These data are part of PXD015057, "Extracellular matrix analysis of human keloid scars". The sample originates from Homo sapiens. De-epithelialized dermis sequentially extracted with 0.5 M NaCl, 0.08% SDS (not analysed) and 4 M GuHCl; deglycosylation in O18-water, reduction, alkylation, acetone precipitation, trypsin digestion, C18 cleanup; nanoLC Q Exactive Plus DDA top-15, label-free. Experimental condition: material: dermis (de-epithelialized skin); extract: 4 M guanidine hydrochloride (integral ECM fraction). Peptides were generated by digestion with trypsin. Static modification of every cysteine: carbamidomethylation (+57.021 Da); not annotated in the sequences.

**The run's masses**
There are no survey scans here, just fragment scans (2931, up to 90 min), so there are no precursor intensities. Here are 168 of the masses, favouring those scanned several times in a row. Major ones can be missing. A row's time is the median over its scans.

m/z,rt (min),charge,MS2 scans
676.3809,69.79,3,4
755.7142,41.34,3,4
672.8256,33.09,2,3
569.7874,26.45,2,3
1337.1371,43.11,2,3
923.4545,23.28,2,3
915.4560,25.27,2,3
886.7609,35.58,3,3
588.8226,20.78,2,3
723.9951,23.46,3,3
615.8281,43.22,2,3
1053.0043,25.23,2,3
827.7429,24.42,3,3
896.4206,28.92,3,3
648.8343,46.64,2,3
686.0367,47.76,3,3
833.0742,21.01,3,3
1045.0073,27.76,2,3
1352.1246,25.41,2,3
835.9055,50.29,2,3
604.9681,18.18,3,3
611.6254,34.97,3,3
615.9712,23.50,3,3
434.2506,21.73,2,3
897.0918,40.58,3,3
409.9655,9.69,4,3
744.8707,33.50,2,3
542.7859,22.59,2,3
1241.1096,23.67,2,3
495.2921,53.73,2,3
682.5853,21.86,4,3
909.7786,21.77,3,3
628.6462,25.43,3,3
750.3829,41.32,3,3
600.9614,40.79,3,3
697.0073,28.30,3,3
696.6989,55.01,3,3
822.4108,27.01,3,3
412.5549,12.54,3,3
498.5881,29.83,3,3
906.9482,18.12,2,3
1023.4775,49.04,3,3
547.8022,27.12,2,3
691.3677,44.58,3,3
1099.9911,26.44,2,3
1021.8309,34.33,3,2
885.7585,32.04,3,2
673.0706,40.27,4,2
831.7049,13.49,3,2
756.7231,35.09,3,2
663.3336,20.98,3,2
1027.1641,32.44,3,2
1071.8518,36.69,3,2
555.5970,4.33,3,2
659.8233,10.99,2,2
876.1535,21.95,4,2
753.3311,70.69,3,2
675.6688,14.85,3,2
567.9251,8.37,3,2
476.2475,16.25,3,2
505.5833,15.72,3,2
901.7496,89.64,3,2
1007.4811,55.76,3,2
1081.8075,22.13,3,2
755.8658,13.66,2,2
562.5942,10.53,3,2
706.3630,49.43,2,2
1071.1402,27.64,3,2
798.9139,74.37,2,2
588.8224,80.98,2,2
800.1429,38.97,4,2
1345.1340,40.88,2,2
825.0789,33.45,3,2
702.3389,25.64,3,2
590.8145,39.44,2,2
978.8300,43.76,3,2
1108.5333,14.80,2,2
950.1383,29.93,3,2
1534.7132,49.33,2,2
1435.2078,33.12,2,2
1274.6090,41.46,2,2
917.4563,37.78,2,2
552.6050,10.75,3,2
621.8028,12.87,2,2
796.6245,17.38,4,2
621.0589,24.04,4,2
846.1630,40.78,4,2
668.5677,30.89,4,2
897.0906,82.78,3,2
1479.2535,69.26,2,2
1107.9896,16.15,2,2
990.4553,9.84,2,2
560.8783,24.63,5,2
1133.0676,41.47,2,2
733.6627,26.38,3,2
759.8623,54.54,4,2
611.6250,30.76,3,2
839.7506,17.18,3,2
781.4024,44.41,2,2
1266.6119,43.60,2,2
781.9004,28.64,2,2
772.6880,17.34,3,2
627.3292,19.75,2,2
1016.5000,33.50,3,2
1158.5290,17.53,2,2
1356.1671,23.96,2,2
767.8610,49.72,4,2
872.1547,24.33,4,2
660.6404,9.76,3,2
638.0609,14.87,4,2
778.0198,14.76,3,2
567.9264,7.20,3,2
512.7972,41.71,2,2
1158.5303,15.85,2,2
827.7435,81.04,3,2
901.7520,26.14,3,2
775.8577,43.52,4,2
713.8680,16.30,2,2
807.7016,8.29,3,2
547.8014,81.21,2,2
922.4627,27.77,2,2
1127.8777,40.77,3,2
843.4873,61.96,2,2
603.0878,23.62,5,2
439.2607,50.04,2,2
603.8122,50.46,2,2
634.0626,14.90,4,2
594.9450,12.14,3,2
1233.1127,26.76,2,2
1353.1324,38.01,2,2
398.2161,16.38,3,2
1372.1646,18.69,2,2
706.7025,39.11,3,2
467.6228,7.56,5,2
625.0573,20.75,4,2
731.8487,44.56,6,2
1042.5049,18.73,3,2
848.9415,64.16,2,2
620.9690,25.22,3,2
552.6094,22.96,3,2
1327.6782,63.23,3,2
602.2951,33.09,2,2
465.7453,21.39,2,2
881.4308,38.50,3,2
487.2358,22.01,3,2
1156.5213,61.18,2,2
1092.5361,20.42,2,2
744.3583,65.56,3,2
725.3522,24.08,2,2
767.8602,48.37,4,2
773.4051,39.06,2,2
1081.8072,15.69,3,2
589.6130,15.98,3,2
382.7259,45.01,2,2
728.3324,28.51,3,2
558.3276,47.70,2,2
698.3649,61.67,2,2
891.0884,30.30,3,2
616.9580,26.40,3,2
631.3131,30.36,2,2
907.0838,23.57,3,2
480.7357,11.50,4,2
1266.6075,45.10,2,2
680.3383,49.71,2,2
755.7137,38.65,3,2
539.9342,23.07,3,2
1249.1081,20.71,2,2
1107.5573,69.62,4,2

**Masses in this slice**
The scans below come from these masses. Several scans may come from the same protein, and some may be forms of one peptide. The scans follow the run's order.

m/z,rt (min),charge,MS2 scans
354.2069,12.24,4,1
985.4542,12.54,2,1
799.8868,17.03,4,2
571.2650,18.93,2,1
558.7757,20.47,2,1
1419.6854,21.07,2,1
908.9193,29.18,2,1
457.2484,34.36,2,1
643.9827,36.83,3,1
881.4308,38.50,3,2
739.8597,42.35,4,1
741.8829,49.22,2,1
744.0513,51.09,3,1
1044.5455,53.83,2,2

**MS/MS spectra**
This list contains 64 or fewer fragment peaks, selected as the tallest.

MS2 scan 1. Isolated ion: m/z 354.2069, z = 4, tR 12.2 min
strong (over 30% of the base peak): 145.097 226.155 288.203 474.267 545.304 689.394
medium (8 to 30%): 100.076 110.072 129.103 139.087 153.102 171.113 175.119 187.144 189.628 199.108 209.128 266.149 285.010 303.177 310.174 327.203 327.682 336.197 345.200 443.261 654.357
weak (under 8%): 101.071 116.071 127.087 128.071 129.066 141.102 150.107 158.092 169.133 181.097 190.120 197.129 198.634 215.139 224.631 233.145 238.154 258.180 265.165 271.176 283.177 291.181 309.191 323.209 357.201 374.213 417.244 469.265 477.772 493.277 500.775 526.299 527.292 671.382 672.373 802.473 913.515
Interpreted peaks: none made
Rank 1: none found

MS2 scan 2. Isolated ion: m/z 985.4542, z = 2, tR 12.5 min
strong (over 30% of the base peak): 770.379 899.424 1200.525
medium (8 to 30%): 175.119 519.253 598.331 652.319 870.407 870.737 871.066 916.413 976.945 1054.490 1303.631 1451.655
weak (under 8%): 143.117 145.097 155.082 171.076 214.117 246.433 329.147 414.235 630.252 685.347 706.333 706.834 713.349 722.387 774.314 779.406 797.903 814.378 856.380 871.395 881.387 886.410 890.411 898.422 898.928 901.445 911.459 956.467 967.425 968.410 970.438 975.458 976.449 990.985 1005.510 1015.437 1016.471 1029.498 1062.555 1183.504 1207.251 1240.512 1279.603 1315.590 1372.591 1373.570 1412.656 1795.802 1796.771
Interpreted peaks: 175.119 is y1, 519.253 is y4, 916.413 is y8, 1200.525 is y11, 899.424 is y17++, 329.147 is b4, 598.331 is b6, 770.379 is b8, 1054.490 is b11, 1451.655 is b15, 1795.802 is b18, 1183.504 is y11-NH3, 976.449 is p-H2O++, 976.945 is p-NH3++, 155.082 is internal-PG, 171.076 is internal-P(ox)G
Rank 1: GDVGIRGDP(ox)GNPGQDSQER
Estimated probability: 40%
Other possibilities: other - 60%
Source protein: Collagen alpha-3(VI) chain (COL6A3, P12111), if the peptide is right

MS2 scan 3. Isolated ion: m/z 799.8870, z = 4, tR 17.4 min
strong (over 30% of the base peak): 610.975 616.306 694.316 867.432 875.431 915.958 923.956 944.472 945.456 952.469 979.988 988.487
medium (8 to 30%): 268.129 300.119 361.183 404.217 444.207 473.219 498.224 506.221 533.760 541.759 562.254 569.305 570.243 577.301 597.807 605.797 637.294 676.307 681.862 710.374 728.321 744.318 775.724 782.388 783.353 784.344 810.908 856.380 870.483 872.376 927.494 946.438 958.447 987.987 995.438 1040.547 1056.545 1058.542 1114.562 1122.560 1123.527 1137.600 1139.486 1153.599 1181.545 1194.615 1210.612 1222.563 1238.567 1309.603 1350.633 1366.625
Interpreted peaks: 361.183 is y3, 870.483 is y8, 927.494 is y9, 1040.547 is y10, 1137.600 is y11, 569.305 is y11++, 1194.615 is y12, 681.862 is y14++, 710.374 is y15++, 810.908 is y18++, 867.432 is y19++, 915.958 is y20++, 610.975 is y20+++, 944.472 is y21++, 979.988 is y22++, 1114.562 is y25++, 856.380 is b10, 1139.486 is b13, 1238.567 is b14, 1309.603 is b15, 1366.625 is b16, 268.129 is internal-GPP(ox), 300.119 is internal-P(ox)GE, 444.207 is internal-EKGE
Rank 1: GAP(ox)GEKGEGGP(ox)P(ox)GVAGPP(ox)GGSGPAGPP(ox)GPQGVKGER
Estimated probability: 30%
Other possibilities: other - 70%
Source protein: Collagen alpha-1(III) chain (COL3A1, P02461), if the peptide is right

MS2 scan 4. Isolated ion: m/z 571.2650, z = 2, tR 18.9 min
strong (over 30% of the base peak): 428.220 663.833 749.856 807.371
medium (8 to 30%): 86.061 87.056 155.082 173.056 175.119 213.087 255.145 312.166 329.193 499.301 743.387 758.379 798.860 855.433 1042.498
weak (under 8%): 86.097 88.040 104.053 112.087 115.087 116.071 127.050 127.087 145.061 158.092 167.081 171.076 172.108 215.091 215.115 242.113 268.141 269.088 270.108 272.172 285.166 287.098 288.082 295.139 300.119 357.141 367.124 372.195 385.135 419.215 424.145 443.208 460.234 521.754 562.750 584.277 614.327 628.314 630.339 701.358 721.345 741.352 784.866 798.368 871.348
Interpreted peaks: 175.119 is y1, 329.193 is y3, 499.301 is y5, 614.327 is y6, 701.358 is y7, 758.379 is y8, 855.433 is y9, 428.220 is y9++, 173.056 is b2, 287.098 is b3, 158.092 is y1-NH3, 215.115 is y2-NH3, 312.166 is y3-NH3, 741.352 is y8-NH3, 419.215 is y9-H2O++, 269.088 is b3-H2O, 367.124 is b4-NH3, 424.145 is b5-NH3, 88.040 is a1, 145.061 is a2, 562.750 is p-NH3++, 242.113 is internal-PGS, 357.141 is internal-PGSD, 86.097 is immonium L/I, 87.056 is immonium N, 112.087 is immonium R-NH3
Rank 1: DGNPGSDGLPGR
Estimated probability: 99%
Source protein: Collagen alpha-1(III) chain (COL3A1, P02461)

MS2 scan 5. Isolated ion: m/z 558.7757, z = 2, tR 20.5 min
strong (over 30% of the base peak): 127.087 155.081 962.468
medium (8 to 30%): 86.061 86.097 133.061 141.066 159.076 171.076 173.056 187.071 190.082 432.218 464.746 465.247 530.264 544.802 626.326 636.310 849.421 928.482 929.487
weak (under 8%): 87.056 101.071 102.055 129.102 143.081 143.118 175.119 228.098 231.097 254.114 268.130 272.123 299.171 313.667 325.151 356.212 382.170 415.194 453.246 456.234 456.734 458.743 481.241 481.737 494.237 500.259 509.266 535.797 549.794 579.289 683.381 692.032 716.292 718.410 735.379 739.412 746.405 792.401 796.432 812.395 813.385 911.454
Interpreted peaks: 175.119 is y1, 432.218 is y4, 579.289 is y5, 636.310 is y6, 735.379 is y7, 792.401 is y8, 849.421 is y9, 962.468 is y10, 481.737 is y10++, 530.264 is y11++, 155.081 is b2, 268.130 is b3, 325.151 is b4, 382.170 is b5, 481.241 is b6, 415.194 is y4-NH3, 127.087 is a2, 453.246 is a6, 143.081 is internal-P(ox)G-CO, 171.076 is internal-P(ox)G, 228.098 is internal-P(ox)GG
Rank 1: GPP(ox)GGVGFP(ox)GSR
Estimated probability: 75%
Other possibilities: other - 25%
Source protein: Collagen alpha-1(IV) chain (COL4A1, P02462), if the peptide is right

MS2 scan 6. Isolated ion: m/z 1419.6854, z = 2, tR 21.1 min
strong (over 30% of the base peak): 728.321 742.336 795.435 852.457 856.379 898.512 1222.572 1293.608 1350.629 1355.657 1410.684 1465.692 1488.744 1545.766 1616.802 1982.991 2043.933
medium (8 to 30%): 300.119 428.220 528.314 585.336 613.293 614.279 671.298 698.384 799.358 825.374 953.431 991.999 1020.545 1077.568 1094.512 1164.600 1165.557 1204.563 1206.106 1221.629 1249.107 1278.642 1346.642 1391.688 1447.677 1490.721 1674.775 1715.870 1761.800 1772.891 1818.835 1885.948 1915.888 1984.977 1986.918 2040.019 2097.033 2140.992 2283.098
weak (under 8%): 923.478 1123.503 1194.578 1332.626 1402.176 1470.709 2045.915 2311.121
Interpreted peaks: 528.314 is y5, 585.336 is y6, 698.384 is y7, 795.435 is y8, 852.457 is y9, 1020.545 is y11, 1077.568 is y12, 1164.600 is y13, 1221.629 is y14, 1278.642 is y15, 1391.688 is y16, 1488.744 is y17, 1545.766 is y18, 1616.802 is y19, 1715.870 is y20, 1772.891 is y21, 1885.948 is y22, 1982.991 is y23, 991.999 is y23++, 2040.019 is y24, 2097.033 is y25, 2283.098 is y27, 1206.106 is y28++, 1355.657 is y31++, 613.293 is b7, 742.336 is b8, 799.358 is b9, 856.379 is b10, 953.431 is b11, 1123.503 is b13, 1222.572 is b14, 1293.608 is b15, 1350.629 is b16, 1447.677 is b17, 1674.775 is b20, 1761.800 is b21, 1818.835 is b22, 1915.888 is b23, 1986.918 is b24, 2043.933 is b25, 2140.992 is b26, 1204.563 is b29++, 1346.642 is b32++, 1332.626 is b16-H2O, 1194.578 is a14, 1410.684 is p-H2O++, 300.119 is internal-P(ox)GE, 614.279 is internal-P(ox)GEKGE
Rank 1: GAP(ox)GEKGEGGPP(ox)GVAGPP(ox)GGSGPAGPP(ox)GPQGVK
Estimated probability: 70%
Other possibilities: other - 30%
Source protein: Collagen alpha-1(III) chain (COL3A1, P02461), if the peptide is right

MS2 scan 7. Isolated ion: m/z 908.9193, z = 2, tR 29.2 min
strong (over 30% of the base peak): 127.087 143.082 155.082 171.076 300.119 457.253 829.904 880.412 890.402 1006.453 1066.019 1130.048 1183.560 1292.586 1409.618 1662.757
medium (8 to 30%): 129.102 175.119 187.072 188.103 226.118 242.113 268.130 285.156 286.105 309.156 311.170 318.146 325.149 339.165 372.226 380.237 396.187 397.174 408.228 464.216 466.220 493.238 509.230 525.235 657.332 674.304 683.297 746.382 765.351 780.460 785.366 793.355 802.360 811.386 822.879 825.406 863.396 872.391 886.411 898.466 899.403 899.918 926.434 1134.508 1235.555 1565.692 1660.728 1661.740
Interpreted peaks: 175.119 is y1, 457.253 is y4, 674.304 is y6, 802.360 is y7, 1006.453 is y9, 1134.508 is y10, 1235.555 is y11, 1292.586 is y12, 1660.728 is y16, 155.082 is b2, 309.156 is b4, 408.228 is b5, 127.087 is a2, 899.403 is p-NH3++, 1661.740 is y16 iso1, 1662.757 is y16 iso2
Rank 1: GPPGVN(deam)GTQGFQGCPGQR isolated at M+2
Estimated probability: 90%
Source protein: Collagen alpha-3(VI) chain (COL6A3, P12111)

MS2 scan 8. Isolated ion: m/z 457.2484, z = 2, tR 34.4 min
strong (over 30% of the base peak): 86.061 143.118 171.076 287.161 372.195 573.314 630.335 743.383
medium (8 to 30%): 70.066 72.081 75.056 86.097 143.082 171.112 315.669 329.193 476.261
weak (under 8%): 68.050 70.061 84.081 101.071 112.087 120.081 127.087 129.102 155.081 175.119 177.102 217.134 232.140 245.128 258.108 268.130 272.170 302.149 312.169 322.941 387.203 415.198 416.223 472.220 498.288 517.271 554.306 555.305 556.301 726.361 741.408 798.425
Interpreted peaks: 175.119 is y1, 272.170 is y2, 329.193 is y3, 476.261 is y4, 573.314 is y5, 287.161 is y5++, 630.335 is y6, 315.669 is y6++, 743.383 is y7, 372.195 is y7++, 171.112 is b2, 312.169 is y3-NH3, 726.361 is y7-NH3, 143.118 is a2, 127.087 is internal-GP-CO, 143.082 is internal-P(ox)G-CO, 155.081 is internal-GP, 171.076 is internal-P(ox)G, 217.134 is internal-PF-CO, 245.128 is internal-PF, 268.130 is internal-P(ox)GP, 302.149 is internal-GPF, 415.198 is internal-P(ox)GPF, 472.220 is internal-P(ox)GPFG, 70.066 is immonium P, 86.097 is immonium L/I, 112.087 is immonium R-NH3, 120.081 is immonium F
Rank 1: GIP(ox)GPFGPR
Estimated probability: 45%
Other possibilities: GIP(ox)GFPGPR - 25%; other - 30%
Two adjacent residues could be the other way round.

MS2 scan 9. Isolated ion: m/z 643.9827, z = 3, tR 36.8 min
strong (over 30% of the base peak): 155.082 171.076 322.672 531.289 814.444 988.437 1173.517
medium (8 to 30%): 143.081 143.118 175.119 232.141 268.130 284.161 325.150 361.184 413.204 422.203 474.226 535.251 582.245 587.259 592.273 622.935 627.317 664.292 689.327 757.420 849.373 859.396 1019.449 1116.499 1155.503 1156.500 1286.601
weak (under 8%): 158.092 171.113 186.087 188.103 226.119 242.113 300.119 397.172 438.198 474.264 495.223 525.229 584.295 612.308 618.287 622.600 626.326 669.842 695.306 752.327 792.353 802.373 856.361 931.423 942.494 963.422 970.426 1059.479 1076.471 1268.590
Interpreted peaks: 175.119 is y1, 232.141 is y2, 361.184 is y3, 474.264 is y4, 531.289 is y5, 322.672 is y6++, 757.420 is y7, 814.444 is y8, 942.494 is y9, 669.842 is y13++, 155.082 is b2, 268.130 is b3, 325.150 is b4, 422.203 is b5, 535.251 is b6, 592.273 is b7, 689.327 is b8, 802.373 is b9, 859.396 is b10, 988.437 is b11, 1116.499 is b12, 1173.517 is b13, 1286.601 is b14, 158.092 is y1-NH3, 626.326 is y6-H2O, 612.308 is y12-H2O++, 970.426 is b11-H2O, 1155.503 is b13-H2O, 1156.500 is b13-NH3, 1268.590 is b14-H2O, 143.081 is internal-P(ox)G-CO, 143.118 is internal-GL-CO, 171.076 is internal-P(ox)G, 171.113 is internal-GL, 186.087 is internal-QG, 284.161 is internal-GLP(ox), 300.119 is internal-P(ox)GE, 397.172 is internal-PP(ox)GE, 413.204 is internal-P(ox)GLE, 438.198 is internal-P(ox)GPP(ox)G, 525.229 is internal-PP(ox)GEQ
Rank 1: GPP(ox)GPP(ox)GPP(ox)GEQGLP(ox)GLEGR
Estimated probability: 60%
Other possibilities: other - 40%
Source protein: Collagen alpha-3(V) chain (COL5A3, P25940), if the peptide is right

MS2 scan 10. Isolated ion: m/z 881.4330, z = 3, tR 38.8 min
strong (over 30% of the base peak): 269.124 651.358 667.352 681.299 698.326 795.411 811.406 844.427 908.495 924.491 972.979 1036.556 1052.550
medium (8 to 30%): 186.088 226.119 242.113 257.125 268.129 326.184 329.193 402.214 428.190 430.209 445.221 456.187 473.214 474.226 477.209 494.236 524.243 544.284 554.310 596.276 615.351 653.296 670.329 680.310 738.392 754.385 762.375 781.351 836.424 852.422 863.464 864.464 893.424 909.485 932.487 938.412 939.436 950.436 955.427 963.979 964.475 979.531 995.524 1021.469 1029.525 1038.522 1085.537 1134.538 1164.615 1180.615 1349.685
Interpreted peaks: 329.193 is y3, 554.310 is y6, 651.358 is y7, 326.184 is y7++, 738.392 is y8, 795.411 is y9, 908.495 is y10, 979.531 is y11, 1036.556 is y12, 1164.615 is y13, 1349.685 is y15, 844.427 is y19++, 972.979 is y22++, 1085.537 is y25++, 473.214 is b5, 698.326 is b8, 955.427 is b11, 963.979 is y22-H2O++, 964.475 is y22-NH3++, 456.187 is b5-NH3, 680.310 is b8-H2O, 681.299 is b8-NH3, 445.221 is a5, 670.329 is a8, 186.088 is internal-GQ, 226.119 is internal-PGA, 242.113 is internal-GAP(ox), 257.125 is internal-QQ, 268.129 is internal-P(ox)GP, 269.124 is internal-PGN, 494.236 is internal-PGNPGA, 524.243 is internal-P(ox)GPAGQ
Rank 1: GFPGNPGAP(ox)GSP(ox)GPAGQQGAIGSPGPAGPR
Estimated probability: 35%
Other possibilities: other - 65%
Source protein: Collagen alpha-1(III) chain (COL3A1, P02461), if the peptide is right

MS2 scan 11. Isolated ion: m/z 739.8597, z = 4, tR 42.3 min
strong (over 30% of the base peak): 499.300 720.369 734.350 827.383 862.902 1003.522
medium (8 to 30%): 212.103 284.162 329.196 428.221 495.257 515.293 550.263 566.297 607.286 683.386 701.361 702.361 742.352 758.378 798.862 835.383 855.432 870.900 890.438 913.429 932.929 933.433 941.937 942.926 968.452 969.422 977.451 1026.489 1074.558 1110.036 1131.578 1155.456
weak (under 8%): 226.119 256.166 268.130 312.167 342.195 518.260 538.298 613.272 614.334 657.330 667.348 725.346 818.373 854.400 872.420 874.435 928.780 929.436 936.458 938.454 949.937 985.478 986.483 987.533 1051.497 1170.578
Interpreted peaks: none made
Rank 1: unassigned

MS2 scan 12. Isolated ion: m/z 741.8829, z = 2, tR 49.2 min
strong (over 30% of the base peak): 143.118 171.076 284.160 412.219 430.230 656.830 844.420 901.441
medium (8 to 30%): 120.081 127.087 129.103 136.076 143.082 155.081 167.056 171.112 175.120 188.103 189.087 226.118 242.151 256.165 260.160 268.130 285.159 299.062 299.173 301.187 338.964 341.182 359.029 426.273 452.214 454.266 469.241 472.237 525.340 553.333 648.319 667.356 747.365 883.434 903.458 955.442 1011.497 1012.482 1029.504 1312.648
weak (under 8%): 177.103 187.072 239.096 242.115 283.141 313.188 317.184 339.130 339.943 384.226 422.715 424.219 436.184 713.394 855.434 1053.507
Interpreted peaks: 260.160 is y2, 317.184 is y3, 430.230 is y4, 747.365 is y7, 844.420 is y8, 422.715 is y8++, 901.441 is y9, 1029.504 is y10, 1312.648 is y13, 656.830 is y13++, 171.112 is b2, 284.160 is b3, 341.182 is b4, 454.266 is b5, 129.103 is y1-H2O, 242.151 is y2-H2O, 299.173 is y3-H2O, 412.219 is y4-H2O, 1012.482 is y10-NH3, 648.319 is y13-NH3++, 143.118 is a2, 256.165 is a3, 313.188 is a4, 426.273 is a5, 127.087 is internal-GP-CO, 143.082 is internal-P(ox)G-CO, 155.081 is internal-GP, 171.076 is internal-P(ox)G, 268.130 is internal-GPP(ox), 283.141 is internal-QGP, 469.241 is internal-P(ox)GLQG, 120.081 is immonium F
Rank 1: GLP(ox)GLQGPP(ox)GFP(ox)GP(ox)K
Estimated probability: 75%
Other possibilities: other - 25%
Source protein: Collagen alpha-3(V) chain (COL5A3, P25940), if the peptide is right

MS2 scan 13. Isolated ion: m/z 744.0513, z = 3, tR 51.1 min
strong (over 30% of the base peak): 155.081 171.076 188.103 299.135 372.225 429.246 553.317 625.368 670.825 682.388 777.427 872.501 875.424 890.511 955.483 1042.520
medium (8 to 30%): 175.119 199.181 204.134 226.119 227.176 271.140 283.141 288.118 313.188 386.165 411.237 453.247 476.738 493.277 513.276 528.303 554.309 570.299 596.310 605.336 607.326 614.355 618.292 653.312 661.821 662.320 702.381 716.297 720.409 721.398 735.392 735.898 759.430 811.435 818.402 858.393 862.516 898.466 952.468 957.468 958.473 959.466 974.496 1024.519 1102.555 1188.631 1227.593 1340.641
Interpreted peaks: 204.134 is y2, 372.225 is y4, 429.246 is y5, 625.368 is y7, 313.188 is y7++, 682.388 is y8, 811.435 is y9, 898.466 is y10, 955.483 is y11, 1042.520 is y12, 1227.593 is y14, 1340.641 is y15, 670.825 is y15++, 155.081 is b2, 493.277 is b6, 607.326 is b8, 720.409 is b9, 777.427 is b10, 890.511 is b11, 1188.631 is b14, 661.821 is y15-H2O++, 662.320 is y15-NH3++, 872.501 is b11-H2O, 862.516 is a11, 171.076 is internal-P(ox)G, 226.119 is internal-GPA, 283.141 is internal-GPAG, 299.135 is internal-P(ox)GQ, 386.165 is internal-P(ox)GQS, 453.247 is internal-PAGGIG
Rank 1: GPLGPAGGIGLP(ox)GQSGSEGPVGPAGK
Estimated probability: 90%
Source protein: Collagen alpha-3(V) chain (COL5A3, P25940)

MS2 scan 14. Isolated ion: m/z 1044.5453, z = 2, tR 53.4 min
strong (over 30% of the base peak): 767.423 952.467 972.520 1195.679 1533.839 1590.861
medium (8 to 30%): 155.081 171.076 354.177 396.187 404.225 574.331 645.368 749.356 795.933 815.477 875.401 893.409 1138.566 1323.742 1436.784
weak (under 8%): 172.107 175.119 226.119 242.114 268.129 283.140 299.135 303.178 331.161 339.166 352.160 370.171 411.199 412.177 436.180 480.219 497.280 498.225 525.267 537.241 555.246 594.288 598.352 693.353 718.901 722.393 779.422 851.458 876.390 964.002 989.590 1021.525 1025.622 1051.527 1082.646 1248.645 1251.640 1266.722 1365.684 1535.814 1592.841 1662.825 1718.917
Interpreted peaks: 175.119 is y1, 303.178 is y3, 404.225 is y4, 574.331 is y6, 645.368 is y7, 815.477 is y9, 1195.679 is y13, 1266.722 is y14, 1323.742 is y15, 1436.784 is y16, 718.901 is y16++, 1533.839 is y17, 767.423 is y17++, 1590.861 is y18, 795.933 is y18++, 1718.917 is y19, 972.520 is y22++, 242.114 is b3, 299.135 is b4, 370.171 is b5, 498.225 is b6, 555.246 is b7, 893.409 is b11, 851.458 is y19-NH3++, 964.002 is y22-NH3++, 352.160 is b5-H2O, 480.219 is b6-H2O, 537.241 is b7-H2O, 875.401 is b11-H2O, 876.390 is b11-NH3, 155.081 is internal-PG, 171.076 is internal-P(ox)G, 226.119 is internal-PGA, 268.129 is internal-GPP(ox), 283.140 is internal-QGP, 339.166 is internal-PP(ox)GA, 354.177 is internal-PGAQ, 396.187 is internal-QGPP(ox), 411.199 is internal-PGAQG
Rank 1: GSPGAQGPP(ox)GAP(ox)GPLGIAGITGAR
Estimated probability: 75%
Other possibilities: other - 25%
Source protein: Collagen alpha-1(III) chain (COL3A1, P02461), if the peptide is right

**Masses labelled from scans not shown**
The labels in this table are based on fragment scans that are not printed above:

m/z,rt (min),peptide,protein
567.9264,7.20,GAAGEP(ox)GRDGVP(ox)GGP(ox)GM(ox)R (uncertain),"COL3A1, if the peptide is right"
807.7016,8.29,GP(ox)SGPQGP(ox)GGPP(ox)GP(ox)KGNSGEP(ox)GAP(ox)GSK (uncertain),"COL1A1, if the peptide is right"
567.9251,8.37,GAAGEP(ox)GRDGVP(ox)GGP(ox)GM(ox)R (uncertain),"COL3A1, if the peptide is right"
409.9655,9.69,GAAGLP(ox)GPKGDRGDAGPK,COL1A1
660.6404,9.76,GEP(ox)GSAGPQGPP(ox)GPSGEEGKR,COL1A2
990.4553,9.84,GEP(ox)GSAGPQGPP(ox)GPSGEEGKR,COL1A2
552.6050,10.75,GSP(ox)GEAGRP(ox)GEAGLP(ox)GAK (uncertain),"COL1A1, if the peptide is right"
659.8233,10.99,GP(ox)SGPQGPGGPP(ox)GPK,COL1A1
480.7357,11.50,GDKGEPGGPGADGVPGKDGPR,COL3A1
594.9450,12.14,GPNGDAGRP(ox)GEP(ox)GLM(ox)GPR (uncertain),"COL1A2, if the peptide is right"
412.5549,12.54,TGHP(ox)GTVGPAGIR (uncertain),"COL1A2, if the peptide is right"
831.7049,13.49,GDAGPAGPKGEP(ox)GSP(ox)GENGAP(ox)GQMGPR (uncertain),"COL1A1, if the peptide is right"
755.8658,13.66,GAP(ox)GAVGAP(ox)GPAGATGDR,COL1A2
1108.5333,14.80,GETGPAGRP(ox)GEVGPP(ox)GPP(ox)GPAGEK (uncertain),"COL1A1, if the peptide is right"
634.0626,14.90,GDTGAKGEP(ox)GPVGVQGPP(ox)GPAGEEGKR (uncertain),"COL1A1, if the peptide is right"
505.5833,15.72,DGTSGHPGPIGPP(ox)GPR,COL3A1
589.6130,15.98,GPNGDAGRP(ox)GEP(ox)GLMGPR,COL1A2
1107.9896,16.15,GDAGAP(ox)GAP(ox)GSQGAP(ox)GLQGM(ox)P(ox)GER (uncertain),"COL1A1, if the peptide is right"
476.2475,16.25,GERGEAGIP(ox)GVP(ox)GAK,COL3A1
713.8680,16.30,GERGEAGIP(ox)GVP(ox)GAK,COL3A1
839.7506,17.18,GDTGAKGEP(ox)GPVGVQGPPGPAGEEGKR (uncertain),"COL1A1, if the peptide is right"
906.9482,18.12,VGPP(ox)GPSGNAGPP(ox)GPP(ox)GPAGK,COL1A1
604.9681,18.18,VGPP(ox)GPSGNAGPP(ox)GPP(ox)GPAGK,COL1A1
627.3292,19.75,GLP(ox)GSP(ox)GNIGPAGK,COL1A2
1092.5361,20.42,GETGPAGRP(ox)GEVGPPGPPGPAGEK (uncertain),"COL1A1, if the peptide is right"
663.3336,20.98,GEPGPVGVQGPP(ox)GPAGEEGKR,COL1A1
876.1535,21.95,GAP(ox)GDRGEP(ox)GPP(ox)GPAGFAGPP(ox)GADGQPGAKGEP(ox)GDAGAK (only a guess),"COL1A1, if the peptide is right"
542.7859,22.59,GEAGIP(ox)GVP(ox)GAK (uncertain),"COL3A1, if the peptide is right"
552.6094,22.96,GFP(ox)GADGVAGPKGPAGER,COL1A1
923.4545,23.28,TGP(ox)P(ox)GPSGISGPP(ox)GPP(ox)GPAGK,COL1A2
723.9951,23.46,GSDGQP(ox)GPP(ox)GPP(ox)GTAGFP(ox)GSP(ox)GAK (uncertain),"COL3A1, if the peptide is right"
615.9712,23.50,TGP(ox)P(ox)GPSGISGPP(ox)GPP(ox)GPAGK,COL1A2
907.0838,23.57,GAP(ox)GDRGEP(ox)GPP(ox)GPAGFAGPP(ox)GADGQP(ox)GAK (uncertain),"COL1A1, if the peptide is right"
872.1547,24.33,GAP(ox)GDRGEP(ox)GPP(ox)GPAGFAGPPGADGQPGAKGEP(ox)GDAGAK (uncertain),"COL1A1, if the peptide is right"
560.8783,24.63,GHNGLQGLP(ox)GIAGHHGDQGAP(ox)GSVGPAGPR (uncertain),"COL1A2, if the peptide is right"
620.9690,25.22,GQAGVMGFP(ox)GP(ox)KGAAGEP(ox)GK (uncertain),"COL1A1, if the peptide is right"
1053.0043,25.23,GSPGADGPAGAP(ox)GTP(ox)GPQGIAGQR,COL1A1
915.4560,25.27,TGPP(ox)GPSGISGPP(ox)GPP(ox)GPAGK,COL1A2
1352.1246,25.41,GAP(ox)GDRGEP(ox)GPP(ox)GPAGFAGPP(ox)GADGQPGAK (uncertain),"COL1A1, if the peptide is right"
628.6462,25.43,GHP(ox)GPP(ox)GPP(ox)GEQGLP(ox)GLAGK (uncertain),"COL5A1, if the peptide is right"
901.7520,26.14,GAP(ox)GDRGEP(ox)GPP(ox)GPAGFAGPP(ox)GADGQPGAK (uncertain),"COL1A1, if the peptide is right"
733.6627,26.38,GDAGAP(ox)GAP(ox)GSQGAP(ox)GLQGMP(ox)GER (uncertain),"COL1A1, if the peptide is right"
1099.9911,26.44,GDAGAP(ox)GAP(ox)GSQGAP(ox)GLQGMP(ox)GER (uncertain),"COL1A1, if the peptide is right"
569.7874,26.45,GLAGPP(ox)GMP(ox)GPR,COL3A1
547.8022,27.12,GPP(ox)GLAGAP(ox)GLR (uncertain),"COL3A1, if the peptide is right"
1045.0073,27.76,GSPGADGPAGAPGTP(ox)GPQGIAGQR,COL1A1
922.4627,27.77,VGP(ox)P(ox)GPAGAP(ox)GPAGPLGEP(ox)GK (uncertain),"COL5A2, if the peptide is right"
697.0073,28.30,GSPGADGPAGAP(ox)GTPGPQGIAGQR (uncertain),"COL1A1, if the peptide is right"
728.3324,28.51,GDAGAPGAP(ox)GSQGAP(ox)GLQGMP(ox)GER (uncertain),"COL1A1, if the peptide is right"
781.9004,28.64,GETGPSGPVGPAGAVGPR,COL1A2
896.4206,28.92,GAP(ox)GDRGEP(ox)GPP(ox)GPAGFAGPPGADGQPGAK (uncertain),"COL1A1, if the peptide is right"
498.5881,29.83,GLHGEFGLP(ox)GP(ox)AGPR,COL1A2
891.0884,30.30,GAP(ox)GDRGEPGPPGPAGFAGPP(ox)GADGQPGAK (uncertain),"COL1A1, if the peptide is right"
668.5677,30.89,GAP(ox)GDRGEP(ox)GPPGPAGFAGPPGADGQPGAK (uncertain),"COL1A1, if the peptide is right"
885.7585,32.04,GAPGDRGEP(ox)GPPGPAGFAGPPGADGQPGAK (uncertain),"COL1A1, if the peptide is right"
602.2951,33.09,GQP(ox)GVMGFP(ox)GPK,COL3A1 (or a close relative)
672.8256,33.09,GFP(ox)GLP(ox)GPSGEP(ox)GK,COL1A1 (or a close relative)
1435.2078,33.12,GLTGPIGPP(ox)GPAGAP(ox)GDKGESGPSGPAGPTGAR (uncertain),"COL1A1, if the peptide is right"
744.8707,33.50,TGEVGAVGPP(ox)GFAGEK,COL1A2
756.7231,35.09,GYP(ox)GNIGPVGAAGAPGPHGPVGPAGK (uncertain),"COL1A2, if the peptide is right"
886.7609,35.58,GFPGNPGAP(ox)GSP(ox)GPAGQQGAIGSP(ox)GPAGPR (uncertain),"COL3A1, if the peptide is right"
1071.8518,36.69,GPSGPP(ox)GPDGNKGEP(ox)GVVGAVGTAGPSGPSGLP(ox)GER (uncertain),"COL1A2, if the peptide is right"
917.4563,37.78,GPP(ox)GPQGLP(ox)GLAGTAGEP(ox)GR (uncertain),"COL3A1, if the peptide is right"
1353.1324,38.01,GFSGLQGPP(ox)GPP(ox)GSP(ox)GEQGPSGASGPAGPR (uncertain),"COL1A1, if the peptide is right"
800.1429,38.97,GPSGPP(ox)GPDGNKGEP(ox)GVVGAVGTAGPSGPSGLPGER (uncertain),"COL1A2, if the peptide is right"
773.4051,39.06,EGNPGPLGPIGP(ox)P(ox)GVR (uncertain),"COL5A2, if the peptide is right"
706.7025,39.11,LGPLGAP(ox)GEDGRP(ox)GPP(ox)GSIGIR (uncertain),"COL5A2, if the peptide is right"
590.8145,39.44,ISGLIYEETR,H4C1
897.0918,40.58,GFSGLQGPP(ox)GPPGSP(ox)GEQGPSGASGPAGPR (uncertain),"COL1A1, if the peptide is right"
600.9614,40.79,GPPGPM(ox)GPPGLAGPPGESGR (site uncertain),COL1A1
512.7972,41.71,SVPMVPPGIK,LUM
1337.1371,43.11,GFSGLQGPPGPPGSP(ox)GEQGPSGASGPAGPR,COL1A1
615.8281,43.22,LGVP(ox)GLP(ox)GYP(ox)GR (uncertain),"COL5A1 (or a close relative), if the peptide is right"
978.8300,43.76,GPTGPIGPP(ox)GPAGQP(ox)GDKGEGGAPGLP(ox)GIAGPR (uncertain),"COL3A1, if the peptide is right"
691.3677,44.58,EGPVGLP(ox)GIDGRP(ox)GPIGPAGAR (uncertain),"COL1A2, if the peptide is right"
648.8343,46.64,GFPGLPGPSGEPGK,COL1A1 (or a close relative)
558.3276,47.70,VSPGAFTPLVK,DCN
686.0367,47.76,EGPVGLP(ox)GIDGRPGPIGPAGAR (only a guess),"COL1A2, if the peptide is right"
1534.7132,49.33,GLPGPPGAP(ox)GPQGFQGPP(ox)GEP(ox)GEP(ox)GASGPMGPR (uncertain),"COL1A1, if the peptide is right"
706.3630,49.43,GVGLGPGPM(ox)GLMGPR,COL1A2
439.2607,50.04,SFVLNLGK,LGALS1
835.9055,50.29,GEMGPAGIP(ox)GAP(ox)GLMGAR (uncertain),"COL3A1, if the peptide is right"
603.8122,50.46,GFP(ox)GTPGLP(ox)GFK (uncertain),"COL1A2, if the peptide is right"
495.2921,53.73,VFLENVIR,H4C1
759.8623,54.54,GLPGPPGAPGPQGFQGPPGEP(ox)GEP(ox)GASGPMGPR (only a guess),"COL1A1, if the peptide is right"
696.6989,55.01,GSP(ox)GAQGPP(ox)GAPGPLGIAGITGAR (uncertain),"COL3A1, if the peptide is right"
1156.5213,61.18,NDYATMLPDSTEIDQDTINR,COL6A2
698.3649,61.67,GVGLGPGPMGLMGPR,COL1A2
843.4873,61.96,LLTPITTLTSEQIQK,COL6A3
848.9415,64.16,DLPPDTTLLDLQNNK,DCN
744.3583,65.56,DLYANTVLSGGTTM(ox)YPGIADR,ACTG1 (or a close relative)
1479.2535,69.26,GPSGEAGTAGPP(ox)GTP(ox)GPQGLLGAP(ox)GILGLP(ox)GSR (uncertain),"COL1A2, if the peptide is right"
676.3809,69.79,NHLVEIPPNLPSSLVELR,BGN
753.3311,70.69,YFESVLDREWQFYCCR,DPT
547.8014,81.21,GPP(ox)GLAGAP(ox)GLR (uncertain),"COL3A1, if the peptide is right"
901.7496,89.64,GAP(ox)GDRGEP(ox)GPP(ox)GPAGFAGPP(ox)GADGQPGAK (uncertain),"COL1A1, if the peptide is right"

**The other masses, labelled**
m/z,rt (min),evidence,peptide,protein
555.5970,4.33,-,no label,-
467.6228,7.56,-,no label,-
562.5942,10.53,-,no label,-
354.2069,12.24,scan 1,no label,-
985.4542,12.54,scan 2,GDVGIRGDP(ox)GNPGQDSQER (only a guess),"COL6A3, if the peptide is right"
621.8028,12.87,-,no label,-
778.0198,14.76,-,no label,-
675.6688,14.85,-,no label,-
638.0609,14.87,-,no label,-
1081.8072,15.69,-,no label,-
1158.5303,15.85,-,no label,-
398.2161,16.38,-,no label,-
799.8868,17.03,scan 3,GAP(ox)GEKGEGGP(ox)P(ox)GVAGPP(ox)GGSGPAGPP(ox)GPQGVKGER (only a guess),"COL3A1, if the peptide is right"
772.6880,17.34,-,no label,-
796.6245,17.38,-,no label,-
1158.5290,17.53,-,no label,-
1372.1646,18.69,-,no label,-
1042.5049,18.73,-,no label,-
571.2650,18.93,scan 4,DGNPGSDGLPGR,COL3A1
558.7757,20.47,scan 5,GPP(ox)GGVGFP(ox)GSR (uncertain),"COL4A1, if the peptide is right"
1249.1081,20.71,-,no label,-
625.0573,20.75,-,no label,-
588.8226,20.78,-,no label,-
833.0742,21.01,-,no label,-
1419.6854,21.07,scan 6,GAP(ox)GEKGEGGPP(ox)GVAGPP(ox)GGSGPAGPP(ox)GPQGVK (uncertain),"COL3A1, if the peptide is right"
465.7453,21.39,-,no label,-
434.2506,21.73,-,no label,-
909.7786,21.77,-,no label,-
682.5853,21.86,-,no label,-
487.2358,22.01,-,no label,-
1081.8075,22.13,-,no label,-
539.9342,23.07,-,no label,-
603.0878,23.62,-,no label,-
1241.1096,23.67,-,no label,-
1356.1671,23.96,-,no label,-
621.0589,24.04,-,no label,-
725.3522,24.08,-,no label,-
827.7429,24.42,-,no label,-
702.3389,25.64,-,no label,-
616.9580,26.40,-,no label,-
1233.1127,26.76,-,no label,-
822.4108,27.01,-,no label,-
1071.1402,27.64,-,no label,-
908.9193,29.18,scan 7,GPPGVN(deam)GTQGFQGCPGQR isolated at M+2,COL6A3
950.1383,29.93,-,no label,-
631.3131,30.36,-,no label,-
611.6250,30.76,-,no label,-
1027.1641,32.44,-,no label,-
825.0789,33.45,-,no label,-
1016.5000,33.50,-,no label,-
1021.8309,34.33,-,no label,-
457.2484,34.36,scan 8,GIP(ox)GPFGPR (only a guess),-
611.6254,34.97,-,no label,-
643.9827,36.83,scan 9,GPP(ox)GPP(ox)GPP(ox)GEQGLP(ox)GLEGR (uncertain),"COL5A3, if the peptide is right"
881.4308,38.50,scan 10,GFPGNPGAP(ox)GSP(ox)GPAGQQGAIGSPGPAGPR (only a guess),"COL3A1, if the peptide is right"
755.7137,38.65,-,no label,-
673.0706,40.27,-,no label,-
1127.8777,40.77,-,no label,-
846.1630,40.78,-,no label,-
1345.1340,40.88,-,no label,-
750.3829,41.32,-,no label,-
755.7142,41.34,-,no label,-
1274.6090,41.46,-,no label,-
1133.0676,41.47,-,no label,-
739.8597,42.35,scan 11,no label,-
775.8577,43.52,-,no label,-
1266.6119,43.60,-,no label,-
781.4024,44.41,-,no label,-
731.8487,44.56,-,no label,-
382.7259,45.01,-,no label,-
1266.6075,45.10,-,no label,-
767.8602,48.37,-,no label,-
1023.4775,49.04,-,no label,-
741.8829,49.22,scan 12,GLP(ox)GLQGPP(ox)GFP(ox)GP(ox)K (uncertain),"COL5A3, if the peptide is right"
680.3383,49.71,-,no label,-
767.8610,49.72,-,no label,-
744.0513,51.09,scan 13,GPLGPAGGIGLP(ox)GQSGSEGPVGPAGK,COL5A3
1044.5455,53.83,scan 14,GSPGAQGPP(ox)GAP(ox)GPLGIAGITGAR (uncertain),"COL3A1, if the peptide is right"
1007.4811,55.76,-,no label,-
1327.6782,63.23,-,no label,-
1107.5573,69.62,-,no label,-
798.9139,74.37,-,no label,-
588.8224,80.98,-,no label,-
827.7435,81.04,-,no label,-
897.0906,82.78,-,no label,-